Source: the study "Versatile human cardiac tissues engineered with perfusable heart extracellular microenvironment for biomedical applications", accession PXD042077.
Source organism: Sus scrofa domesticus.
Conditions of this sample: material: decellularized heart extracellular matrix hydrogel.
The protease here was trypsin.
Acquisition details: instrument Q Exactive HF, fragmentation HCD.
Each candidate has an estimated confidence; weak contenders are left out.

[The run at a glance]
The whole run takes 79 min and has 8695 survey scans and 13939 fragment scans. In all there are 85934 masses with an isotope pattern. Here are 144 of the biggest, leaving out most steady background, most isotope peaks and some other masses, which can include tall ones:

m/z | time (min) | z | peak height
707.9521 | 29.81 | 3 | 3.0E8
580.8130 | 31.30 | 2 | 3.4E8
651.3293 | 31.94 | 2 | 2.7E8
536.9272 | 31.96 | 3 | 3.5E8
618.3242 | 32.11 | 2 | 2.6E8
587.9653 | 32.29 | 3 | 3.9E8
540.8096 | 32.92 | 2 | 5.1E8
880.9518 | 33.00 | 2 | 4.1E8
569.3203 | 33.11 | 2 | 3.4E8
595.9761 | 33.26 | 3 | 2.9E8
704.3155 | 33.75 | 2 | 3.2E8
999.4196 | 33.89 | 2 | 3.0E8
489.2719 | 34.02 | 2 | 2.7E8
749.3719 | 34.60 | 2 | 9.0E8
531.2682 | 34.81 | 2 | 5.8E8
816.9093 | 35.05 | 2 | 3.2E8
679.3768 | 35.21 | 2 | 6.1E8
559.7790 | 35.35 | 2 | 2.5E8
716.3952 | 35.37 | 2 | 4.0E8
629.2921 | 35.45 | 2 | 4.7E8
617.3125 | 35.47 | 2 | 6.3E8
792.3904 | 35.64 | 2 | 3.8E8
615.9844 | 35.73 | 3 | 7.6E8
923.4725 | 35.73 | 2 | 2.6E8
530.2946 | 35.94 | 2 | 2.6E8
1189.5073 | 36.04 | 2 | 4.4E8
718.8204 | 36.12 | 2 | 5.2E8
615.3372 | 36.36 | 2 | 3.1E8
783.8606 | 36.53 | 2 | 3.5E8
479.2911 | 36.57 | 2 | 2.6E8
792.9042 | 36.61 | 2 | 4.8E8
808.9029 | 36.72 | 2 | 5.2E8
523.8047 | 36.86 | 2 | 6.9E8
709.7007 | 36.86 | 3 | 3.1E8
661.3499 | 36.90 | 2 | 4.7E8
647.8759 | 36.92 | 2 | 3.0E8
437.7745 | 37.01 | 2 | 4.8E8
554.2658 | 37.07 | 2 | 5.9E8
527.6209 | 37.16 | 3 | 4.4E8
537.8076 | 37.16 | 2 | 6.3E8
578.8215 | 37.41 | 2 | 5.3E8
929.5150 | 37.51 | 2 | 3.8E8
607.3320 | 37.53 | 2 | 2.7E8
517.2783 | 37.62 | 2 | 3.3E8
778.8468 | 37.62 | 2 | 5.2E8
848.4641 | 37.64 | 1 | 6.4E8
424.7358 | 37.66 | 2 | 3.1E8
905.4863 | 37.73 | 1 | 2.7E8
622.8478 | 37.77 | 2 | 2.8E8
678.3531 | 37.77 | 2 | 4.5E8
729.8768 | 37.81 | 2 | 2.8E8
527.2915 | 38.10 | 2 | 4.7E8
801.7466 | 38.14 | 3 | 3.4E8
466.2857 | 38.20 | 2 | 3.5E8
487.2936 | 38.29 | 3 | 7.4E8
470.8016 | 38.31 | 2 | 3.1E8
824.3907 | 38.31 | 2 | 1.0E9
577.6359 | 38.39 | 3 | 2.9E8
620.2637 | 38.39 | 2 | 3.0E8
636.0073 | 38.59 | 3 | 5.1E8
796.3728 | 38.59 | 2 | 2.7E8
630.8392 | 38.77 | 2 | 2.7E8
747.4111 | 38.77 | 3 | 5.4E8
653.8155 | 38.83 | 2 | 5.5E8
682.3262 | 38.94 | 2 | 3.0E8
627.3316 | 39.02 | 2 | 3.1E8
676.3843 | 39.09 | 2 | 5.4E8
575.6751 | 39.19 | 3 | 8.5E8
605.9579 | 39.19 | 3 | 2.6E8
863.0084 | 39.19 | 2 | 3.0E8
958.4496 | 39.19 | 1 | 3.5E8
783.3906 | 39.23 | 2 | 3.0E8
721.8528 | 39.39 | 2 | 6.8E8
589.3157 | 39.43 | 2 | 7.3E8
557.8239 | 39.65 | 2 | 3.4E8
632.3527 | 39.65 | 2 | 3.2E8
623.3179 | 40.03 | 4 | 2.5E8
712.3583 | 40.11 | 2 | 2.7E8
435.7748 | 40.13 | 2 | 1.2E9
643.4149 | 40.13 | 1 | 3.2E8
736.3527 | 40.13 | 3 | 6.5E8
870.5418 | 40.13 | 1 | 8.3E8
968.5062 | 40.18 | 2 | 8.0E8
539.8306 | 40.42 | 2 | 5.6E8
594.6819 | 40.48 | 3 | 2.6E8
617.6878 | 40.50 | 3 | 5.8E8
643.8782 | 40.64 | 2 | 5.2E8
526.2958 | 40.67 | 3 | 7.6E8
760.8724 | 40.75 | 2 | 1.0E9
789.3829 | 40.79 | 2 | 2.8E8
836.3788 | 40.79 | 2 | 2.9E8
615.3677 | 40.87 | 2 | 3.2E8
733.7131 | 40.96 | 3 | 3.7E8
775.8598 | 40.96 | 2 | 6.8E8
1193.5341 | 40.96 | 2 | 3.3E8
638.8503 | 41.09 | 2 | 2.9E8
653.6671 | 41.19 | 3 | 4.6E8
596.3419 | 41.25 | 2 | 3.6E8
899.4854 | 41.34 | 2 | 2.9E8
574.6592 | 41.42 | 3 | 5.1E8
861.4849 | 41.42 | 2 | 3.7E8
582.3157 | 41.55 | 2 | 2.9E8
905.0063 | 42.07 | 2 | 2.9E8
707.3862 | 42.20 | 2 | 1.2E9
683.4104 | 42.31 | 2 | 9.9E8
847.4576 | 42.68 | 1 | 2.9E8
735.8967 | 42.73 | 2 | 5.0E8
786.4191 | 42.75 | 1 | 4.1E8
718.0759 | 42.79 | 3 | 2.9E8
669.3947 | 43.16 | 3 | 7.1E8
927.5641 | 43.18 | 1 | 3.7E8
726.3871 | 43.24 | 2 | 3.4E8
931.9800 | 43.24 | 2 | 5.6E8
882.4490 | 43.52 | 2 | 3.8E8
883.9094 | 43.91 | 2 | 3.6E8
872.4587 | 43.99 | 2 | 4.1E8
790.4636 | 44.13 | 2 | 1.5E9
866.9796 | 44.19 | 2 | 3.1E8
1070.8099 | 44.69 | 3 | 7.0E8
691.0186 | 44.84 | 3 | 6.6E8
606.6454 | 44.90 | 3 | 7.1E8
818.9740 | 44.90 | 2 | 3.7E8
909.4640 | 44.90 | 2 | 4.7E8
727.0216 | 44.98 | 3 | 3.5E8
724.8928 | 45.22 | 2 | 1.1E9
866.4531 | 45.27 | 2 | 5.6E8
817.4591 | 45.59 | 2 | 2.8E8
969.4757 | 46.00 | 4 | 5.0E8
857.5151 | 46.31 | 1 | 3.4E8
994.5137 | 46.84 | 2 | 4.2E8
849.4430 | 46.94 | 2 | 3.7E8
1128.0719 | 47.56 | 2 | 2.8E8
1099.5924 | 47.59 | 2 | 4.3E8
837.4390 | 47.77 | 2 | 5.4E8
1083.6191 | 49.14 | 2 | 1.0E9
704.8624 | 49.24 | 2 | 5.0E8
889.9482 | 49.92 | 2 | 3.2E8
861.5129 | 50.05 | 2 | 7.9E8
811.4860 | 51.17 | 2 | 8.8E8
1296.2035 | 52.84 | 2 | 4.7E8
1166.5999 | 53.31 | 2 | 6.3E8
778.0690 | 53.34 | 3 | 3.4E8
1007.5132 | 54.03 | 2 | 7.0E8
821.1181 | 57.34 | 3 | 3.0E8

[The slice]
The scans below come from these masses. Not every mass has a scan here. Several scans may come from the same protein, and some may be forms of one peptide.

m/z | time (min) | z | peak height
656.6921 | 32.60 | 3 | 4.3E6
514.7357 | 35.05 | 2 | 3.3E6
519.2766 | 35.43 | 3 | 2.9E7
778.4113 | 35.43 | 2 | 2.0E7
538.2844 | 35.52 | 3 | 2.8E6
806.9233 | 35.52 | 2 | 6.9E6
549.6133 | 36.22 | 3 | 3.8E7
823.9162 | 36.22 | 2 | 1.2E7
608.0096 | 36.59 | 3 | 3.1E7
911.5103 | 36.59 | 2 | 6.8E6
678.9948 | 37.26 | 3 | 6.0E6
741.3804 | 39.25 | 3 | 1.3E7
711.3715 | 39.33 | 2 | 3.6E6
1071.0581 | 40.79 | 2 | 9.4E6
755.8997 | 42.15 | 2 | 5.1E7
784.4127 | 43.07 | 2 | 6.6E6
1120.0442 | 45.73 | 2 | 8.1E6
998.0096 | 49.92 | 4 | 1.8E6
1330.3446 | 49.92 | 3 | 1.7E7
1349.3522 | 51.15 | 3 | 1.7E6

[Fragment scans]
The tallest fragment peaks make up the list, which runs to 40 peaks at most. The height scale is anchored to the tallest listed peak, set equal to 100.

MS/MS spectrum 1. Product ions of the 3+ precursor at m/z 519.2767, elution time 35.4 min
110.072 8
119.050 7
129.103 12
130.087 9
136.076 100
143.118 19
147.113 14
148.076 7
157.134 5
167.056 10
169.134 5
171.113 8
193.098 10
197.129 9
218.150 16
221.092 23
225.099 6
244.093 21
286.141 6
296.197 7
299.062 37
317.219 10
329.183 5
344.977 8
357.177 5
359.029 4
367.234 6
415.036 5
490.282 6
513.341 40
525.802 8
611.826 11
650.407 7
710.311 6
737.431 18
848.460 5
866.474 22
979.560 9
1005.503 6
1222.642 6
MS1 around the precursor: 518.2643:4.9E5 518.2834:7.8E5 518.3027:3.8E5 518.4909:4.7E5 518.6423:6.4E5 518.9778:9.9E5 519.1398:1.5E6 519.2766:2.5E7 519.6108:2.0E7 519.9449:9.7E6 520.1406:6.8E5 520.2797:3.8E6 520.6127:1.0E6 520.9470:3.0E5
Best candidate: YGIGDALESHPVVAK [high, 99%]
From: Titin (A0A8D0P1X1)
Peak assignments: 110.07 Imm-H; 129.10 y1-H2O; 130.09 y1-NH3; 136.08 Imm-Y; 143.12 GI-CO internal; 147.11 y1; 169.13 PV-CO internal; 171.11 GI internal; 193.10 a2; 197.13 PV internal; 218.15 y2; 221.09 b2; 225.10 SH internal; 244.09 GDA internal; 286.14 IGD internal; 296.20 PVV internal; 317.22 y3; 357.18 IGDA internal; 367.23 PVVA internal; 490.28 y9²⁺; 513.34 y5; 525.80 y10²⁺; 611.83 y12²⁺; 737.43 y7; 848.46 y8-H2O; 866.47 y8; 979.56 y9; 1222.64 y12

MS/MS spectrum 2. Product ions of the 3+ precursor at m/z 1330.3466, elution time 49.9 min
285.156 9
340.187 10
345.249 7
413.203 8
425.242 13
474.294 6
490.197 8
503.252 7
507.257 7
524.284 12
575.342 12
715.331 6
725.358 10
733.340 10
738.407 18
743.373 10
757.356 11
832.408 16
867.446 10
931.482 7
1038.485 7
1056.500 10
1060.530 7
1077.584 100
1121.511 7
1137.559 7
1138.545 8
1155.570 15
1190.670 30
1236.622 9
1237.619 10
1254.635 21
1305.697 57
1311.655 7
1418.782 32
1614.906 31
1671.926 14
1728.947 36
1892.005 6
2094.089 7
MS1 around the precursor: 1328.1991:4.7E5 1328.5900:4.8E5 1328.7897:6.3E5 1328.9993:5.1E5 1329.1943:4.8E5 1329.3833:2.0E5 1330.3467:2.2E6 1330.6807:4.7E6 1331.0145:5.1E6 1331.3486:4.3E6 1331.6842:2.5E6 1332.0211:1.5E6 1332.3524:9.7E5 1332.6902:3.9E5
Best candidate: NAVGSISNPSEVVGPITC(cam)IDSYGGPVIDLPLEYTEVVK [high, 99%]
From: Titin (A0A8D0P1X1)
Peak assignments: 285.16 b3; 340.19 PLE internal; 345.25 y3; 413.20 PSEV internal; 425.24 PVID internal; 474.29 y4; 490.20 TC(cam)ID internal; 503.25 PLEY internal; 524.28 b6-H2O; 575.34 y5; 725.36 b8-H2O; 733.34 PLEYTE internal; 738.41 y6; 743.37 b8; 867.45 y7; 1038.49 b11-H2O; 1056.50 b11; 1077.58 y9; 1137.56 b12-H2O; 1138.55 b12-NH3; 1155.57 b12; 1190.67 y10; 1236.62 b13-H2O; 1237.62 b13-NH3; 1254.64 b13; 1305.70 y11; 1311.66 b14; 1418.78 y12; 1614.91 y14; 1671.93 y15; 1728.95 y16; 1892.01 y17; 2094.09 y19

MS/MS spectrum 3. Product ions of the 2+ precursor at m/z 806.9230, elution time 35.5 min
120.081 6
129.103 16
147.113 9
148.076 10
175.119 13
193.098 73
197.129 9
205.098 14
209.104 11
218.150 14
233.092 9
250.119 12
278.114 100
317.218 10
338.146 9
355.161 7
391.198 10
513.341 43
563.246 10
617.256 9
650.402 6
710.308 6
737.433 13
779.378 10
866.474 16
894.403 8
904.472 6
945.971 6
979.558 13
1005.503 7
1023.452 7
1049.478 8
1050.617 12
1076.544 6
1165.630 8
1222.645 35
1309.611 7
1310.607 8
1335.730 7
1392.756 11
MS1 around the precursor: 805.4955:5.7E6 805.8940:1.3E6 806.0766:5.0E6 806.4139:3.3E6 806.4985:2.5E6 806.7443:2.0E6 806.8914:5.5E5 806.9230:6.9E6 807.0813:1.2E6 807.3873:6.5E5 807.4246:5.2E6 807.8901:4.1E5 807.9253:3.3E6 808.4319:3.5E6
Compared with scan 1, the neutral mass is about 57.02 Da heavier. The peaks in common include scan 1's y1, y2, y3, y5, y7, y8, y9 and y12. Shifted by that mass: scan 1's b2 to 278.11.
Best candidate: (cam)-YGIGDALESHPVVAK [fairly high, 85%]
From: Titin (A0A8D0P1X1)
Peak assignments: 129.10 y1-H2O; 147.11 y1; 193.10 a1; 197.13 PV internal; 218.15 y2; 250.12 a2; 278.11 b2; 317.22 y3; 391.20 b3; 513.34 y5; 563.25 b5; 650.40 y6; 737.43 y7; 866.47 y8; 979.56 y9; 1165.63 y11; 1222.65 y12; 1335.73 y13; 1392.76 y14

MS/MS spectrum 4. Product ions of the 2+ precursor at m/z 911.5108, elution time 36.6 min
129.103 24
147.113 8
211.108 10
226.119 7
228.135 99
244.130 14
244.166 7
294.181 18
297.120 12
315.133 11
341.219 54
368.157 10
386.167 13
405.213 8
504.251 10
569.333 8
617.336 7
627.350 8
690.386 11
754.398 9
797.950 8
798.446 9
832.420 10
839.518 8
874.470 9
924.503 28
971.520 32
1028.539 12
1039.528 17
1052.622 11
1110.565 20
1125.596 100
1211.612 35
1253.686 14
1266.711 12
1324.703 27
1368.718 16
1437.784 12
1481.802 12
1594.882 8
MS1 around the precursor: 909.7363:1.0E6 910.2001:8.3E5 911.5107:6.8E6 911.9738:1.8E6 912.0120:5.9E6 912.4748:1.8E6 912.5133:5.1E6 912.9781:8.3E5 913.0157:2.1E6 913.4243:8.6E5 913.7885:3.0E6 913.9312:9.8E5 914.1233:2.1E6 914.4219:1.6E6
Best candidate: VQILDKPGPPSGPIEFK [high, 99%]
From: Titin (A0A8D0P1X1)
Peak assignments: 129.10 y1-H2O; 147.11 y1; 211.11 b2-NH3; 228.14 b2; 244.13 DK internal; 294.18 y2; 341.22 b3; 405.21 y3-H2O; 569.33 b5; 627.35 y12²⁺; 690.39 y6; 797.95 y15²⁺; 798.45 y15²⁺+i; 874.47 y8; 971.52 y9; 1028.54 y10; 1125.60 y11; 1253.69 y12; 1368.72 y13; 1481.80 y14; 1594.88 y15

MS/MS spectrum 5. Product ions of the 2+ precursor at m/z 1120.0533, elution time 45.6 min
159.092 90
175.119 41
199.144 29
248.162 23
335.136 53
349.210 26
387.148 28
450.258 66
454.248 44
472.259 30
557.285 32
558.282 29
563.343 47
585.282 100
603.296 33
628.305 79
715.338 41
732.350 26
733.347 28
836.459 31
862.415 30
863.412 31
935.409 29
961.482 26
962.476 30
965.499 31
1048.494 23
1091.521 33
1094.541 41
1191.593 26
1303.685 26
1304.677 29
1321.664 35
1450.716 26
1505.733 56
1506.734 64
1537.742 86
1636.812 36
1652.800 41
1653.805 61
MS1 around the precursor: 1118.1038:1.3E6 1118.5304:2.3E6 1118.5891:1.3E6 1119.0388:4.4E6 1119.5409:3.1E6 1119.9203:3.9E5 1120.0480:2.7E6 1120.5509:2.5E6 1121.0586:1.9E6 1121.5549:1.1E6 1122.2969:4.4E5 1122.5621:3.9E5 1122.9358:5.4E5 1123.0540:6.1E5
Best candidate: VVWSMVSENLEEC(cam)IITTTK [high, 99%]
From: Titin (A0A8D0P1X1)
Peak assignments: 159.09 Imm-W; 199.14 b2; 248.16 y2; 349.21 y3; 450.26 y4; 454.25 b4-H2O; 472.26 b4; 563.34 y5; 585.28 b5-H2O; 603.30 b5; 836.46 y7; 965.50 y8; 1094.54 y9; 1321.66 y11; 1450.72 y12; 1537.74 y13; 1636.81 y14

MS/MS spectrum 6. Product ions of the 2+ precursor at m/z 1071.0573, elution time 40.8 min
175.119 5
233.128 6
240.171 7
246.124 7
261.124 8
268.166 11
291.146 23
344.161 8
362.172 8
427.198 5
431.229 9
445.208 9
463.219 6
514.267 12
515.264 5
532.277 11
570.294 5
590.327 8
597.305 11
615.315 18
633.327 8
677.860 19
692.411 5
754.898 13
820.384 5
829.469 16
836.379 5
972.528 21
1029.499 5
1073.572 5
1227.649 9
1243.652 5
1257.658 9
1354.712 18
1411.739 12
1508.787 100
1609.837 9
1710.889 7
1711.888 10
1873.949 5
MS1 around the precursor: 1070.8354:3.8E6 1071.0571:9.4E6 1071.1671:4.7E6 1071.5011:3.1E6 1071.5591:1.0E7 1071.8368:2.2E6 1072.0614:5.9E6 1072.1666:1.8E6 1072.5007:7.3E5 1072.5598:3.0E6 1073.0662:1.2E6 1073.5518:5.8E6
Best candidate: (cam)-LPYTTPGPPSTPWVTNVTR [medium, 65%]
From: Titin (A0A8D0P1X1), if the peptide is right
Peak assignments: 175.12 y1; 233.13 PY-CO internal; 240.17 a2; 261.12 PY internal; 268.17 b2; 344.16 PYT-H2O internal; 362.17 PYT internal; 431.23 b3; 463.22 PYTT internal; 514.27 b4-H2O; 532.28 b4; 590.33 y5; 615.32 b5-H2O; 633.33 b5; 677.86 y12²⁺; 754.90 y14²⁺; 972.53 y8; 1073.57 y9; 1257.66 y11; 1354.71 y12; 1411.74 y13; 1508.79 y14; 1609.84 y15; 1710.89 y16; 1711.89 y16+i; 1873.95 y17

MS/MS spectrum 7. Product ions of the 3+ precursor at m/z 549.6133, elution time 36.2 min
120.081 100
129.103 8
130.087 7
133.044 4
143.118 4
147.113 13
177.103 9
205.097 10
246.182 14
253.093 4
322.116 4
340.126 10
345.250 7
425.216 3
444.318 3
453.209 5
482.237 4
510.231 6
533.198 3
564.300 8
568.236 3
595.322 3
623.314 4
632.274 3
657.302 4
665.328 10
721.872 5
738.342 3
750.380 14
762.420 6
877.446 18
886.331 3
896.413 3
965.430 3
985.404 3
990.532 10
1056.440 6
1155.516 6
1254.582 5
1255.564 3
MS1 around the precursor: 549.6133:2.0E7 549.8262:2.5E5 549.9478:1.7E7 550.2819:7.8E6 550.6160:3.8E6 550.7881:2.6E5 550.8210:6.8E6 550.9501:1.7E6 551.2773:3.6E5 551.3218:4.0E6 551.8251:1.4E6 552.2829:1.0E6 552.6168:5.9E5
Best candidate: FGISDHIDSAC(cam)VVVK [high, 99%]
From: Titin (A0A8D0P1X1)
Peak assignments: 120.08 Imm-F; 129.10 y1-H2O; 130.09 y1-NH3; 133.04 Imm-C(cam); 147.11 y1; 177.10 a2; 205.10 b2; 246.18 y2; 253.09 DH internal; 322.12 SDH-H2O internal; 340.13 SDH internal; 345.25 y3; 444.32 y4; 453.21 ISDH internal; 564.30 y10²⁺; 657.30 b6; 665.33 y12²⁺; 721.87 y13²⁺; 750.38 y14²⁺; 762.42 y7; 877.45 y8; 990.53 y9

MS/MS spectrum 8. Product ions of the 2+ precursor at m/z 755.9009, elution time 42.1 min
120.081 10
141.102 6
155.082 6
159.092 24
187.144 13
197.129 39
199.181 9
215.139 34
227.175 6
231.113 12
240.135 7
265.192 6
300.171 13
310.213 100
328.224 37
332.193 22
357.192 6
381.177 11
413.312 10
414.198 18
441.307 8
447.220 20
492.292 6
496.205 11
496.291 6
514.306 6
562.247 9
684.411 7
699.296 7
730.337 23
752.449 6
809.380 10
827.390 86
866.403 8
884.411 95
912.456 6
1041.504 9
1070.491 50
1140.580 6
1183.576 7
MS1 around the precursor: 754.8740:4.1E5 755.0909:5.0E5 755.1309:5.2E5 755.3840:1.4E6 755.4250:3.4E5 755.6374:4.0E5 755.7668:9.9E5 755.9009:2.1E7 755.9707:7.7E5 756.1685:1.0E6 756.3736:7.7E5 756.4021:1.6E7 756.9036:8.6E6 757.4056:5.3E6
Best candidate: ITLLWGPPADDGGAK [high, 99%]
From: Titin (A0A8D0P1X1)
Peak assignments: 155.08 GP internal; 159.09 Imm-W; 187.14 a2; 197.13 b2-H2O; 199.18 LL-CO internal; 215.14 b2; 227.18 LL internal; 300.17 LW internal; 310.21 b3-H2O; 328.22 b3; 332.19 y4; 357.19 LWG internal; 381.18 PPAD internal; 413.31 a4; 414.20 y9²⁺; 441.31 b4; 447.22 y5; 496.21 PPADD internal; 514.31 TLLW internal; 562.25 y6; 684.41 b6; 730.34 y8; 809.38 y9-H2O; 827.39 y9; 866.40 y10-H2O; 884.41 y10; 1070.49 y11; 1183.58 y12

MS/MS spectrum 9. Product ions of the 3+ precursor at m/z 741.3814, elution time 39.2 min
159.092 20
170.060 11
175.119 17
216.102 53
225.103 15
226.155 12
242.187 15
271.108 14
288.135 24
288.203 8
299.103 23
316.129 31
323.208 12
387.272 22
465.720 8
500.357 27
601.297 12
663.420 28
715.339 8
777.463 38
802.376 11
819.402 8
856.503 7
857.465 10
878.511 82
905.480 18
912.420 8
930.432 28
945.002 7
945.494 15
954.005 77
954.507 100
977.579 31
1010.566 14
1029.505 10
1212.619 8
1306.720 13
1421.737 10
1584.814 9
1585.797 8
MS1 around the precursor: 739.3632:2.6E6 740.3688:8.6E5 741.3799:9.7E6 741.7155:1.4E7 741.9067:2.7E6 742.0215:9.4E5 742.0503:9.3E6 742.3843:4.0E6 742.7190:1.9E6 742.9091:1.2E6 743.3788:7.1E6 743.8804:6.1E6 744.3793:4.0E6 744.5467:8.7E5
Best candidate: WEPPKYDGGSQVTNYIVLR [high, 99%]
From: Titin (A0A8D0P1X1)
Peak assignments: 159.09 Imm-W; 175.12 y1; 226.16 PK internal; 288.14 a2; 288.20 y2; 316.13 b2; 323.21 PPK internal; 387.27 y3; 500.36 y4; 601.30 PPKYD internal; 663.42 y5; 777.46 y6; 878.51 y7; 905.48 y16²⁺; 945.00 y17-H2O²⁺; 945.49 y17-NH3²⁺; 954.01 y17²⁺; 954.51 y17²⁺+i; 977.58 y8; 1306.72 y12; 1421.74 y13; 1584.81 y14

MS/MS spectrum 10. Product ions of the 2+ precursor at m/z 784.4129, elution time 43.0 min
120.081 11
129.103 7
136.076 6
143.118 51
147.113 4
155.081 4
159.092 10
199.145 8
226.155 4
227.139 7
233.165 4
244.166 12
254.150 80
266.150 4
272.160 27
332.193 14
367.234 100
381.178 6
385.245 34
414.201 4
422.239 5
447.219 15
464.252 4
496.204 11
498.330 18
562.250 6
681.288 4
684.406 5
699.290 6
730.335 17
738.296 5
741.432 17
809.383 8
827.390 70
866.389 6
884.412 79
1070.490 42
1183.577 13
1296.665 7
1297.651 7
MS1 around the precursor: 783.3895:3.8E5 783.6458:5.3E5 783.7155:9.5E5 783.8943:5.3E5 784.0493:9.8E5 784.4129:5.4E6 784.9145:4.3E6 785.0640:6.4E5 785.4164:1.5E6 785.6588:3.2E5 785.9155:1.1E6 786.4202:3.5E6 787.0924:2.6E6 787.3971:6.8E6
Against scan 8, this peptide measures about 57.02 Da heavier. Recurring here: that scan's y5, y6, y8, y9, y9²⁺, y10, y11 and y12. Moved by the same mass: that scan's b2 to 272.16, b3 to 385.25, b4 to 498.33, b6 to 741.43.
Best candidate: (cam)-ITLLWGPPADDGGAK [medium, 70%]
From: Titin (A0A8D0P1X1), if the peptide is right
Peak assignments: 129.10 y1-H2O; 143.12 a1; 147.11 y1; 155.08 GP internal; 159.09 Imm-W; 244.17 a2; 254.15 b2-H2O; 266.15 PPA internal; 272.16 b2; 332.19 y4; 367.23 b3-H2O; 381.18 PPAD internal; 385.25 b3; 414.20 y9²⁺; 447.22 y5; 496.20 PPADD internal; 498.33 b4; 562.25 y6; 684.41 b5; 730.34 y8; 741.43 b6; 809.38 y9-H2O; 827.39 y9; 884.41 y10; 1070.49 y11; 1183.58 y12; 1296.67 y13

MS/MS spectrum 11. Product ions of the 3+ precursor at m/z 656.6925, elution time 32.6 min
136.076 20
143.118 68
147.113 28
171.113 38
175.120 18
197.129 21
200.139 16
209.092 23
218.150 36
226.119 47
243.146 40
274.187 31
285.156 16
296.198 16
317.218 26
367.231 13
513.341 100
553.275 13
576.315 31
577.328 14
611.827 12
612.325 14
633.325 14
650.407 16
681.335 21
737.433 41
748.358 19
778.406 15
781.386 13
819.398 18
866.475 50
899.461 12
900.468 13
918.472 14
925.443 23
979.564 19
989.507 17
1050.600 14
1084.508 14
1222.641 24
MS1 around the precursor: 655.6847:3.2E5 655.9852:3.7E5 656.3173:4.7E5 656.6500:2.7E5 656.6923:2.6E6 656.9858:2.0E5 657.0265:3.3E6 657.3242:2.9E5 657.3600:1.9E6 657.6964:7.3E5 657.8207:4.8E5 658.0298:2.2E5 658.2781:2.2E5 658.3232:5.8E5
Compared with scan 3, the neutral mass is about 355.22 Da heavier. The peaks in common include that scan's y2, y3, y5, y6, y7, y8, y9 and y12. Moved by the same mass: scan 3's b5 to 918.47 (b9 here).
Best candidate: AVNKYGIGDALESHPVVAK [high, 99%]
From: Titin (A0A8D0P1X1)
Peak assignments: 136.08 Imm-Y; 143.12 a2; 147.11 y1; 171.11 b2; 197.13 PV internal; 200.14 y2-H2O; 218.15 y2; 243.15 NK internal; 285.16 b3; 296.20 PVV internal; 317.22 y3; 513.34 y5; 576.32 b5; 611.83 y12²⁺; 612.33 y12²⁺+i; 650.41 y6; 737.43 y7; 778.41 y15²⁺; 866.48 y8; 900.47 b9-H2O; 918.47 b9; 979.56 y9; 989.51 b10; 1050.60 y10; 1222.64 y12

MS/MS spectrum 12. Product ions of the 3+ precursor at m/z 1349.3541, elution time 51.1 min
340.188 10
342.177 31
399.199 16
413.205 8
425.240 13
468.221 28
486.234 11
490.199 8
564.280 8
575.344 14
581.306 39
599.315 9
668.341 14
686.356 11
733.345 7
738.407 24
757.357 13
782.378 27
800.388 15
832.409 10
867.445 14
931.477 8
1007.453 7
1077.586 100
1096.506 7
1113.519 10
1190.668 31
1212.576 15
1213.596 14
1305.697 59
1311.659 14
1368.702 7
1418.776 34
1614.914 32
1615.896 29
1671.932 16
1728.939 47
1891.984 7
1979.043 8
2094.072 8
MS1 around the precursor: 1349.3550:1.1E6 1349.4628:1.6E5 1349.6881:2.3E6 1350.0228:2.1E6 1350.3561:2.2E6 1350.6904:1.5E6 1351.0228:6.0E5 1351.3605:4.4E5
Against scan 2, this peptide measures about 57.02 Da heavier. Shared peaks include that scan's y10, y11, y12, y14, y15, y16, y17 and y19. Shifted by that mass: that scan's b3 to 342.18, b8 to 800.39, b11 to 1113.52, b12 to 1212.58, b13 to 1311.66.
Best candidate: (cam)-NAVGSISNPSEVVGPITC(cam)IDSYGGPVIDLPLEYTEVVK [medium, 70%]
From: Titin (A0A8D0P1X1), if the peptide is right
Peak assignments: 340.19 PLE internal; 342.18 b3; 399.20 b4; 413.21 PSEV internal; 425.24 PVID internal; 468.22 b5-H2O; 486.23 b5; 490.20 TC(cam)ID internal; 575.34 y5; 581.31 b6-H2O; 599.32 b6; 668.34 b7-H2O; 686.36 b7; 733.35 PLEYTE internal; 738.41 y6; 782.38 b8-H2O; 800.39 b8; 867.45 y7; 1077.59 y9; 1096.51 b11-NH3; 1113.52 b11; 1190.67 y10; 1212.58 b12; 1305.70 y11; 1311.66 b13; 1368.70 b14; 1418.78 y12; 1614.91 y14; 1671.93 y15; 1728.94 y16; 1891.98 y17; 1979.04 y18; 2094.07 y19

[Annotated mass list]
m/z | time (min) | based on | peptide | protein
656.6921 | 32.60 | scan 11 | AVNKYGIGDALESHPVVAK | Titin (A0A8D0P1X1)
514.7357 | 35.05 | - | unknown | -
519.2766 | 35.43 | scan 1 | YGIGDALESHPVVAK | Titin (A0A8D0P1X1)
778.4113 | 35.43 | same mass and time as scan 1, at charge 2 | YGIGDALESHPVVAK | Titin (A0A8D0P1X1)
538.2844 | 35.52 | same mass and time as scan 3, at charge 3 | (cam)-YGIGDALESHPVVAK | Titin (A0A8D0P1X1)
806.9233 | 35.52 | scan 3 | (cam)-YGIGDALESHPVVAK | Titin (A0A8D0P1X1)
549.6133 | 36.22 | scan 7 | FGISDHIDSAC(cam)VVVK | Titin (A0A8D0P1X1)
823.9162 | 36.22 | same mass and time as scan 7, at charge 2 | FGISDHIDSAC(cam)VVVK | Titin (A0A8D0P1X1)
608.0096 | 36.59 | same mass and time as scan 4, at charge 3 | VQILDKPGPPSGPIEFK | Titin (A0A8D0P1X1)
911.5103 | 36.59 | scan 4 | VQILDKPGPPSGPIEFK | Titin (A0A8D0P1X1)
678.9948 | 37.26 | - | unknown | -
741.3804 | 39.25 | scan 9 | WEPPKYDGGSQVTNYIVLR | Titin (A0A8D0P1X1)
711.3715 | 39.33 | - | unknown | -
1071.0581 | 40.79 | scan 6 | (cam)-LPYTTPGPPSTPWVTNVTR (uncertain) | Titin (A0A8D0P1X1), if the peptide is right
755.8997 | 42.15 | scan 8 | ITLLWGPPADDGGAK | Titin (A0A8D0P1X1)
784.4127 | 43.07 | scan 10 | (cam)-ITLLWGPPADDGGAK (uncertain) | Titin (A0A8D0P1X1), if the peptide is right
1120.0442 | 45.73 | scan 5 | VVWSMVSENLEEC(cam)IITTTK | Titin (A0A8D0P1X1)
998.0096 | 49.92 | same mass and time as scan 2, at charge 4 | NAVGSISNPSEVVGPITC(cam)IDSYGGPVIDLPLEYTEVVK | Titin (A0A8D0P1X1)
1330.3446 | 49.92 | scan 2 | NAVGSISNPSEVVGPITC(cam)IDSYGGPVIDLPLEYTEVVK | Titin (A0A8D0P1X1)
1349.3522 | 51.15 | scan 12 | (cam)-NAVGSISNPSEVVGPITC(cam)IDSYGGPVIDLPLEYTEVVK (uncertain) | Titin (A0A8D0P1X1), if the peptide is right

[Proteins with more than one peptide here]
- Scans 1, 2, 3, 4, 5, 7, 8, 9 and 11: 8 peptides of Titin (A0A8D0P1X1). These scans cover residues 20199-20217, 20258-20272, 20454-20491, 20568-20584, 20591-20605, 20619-20637 and 20650-20668 of its 27034 residues. Scans 6, 10 and 12 may belong here too.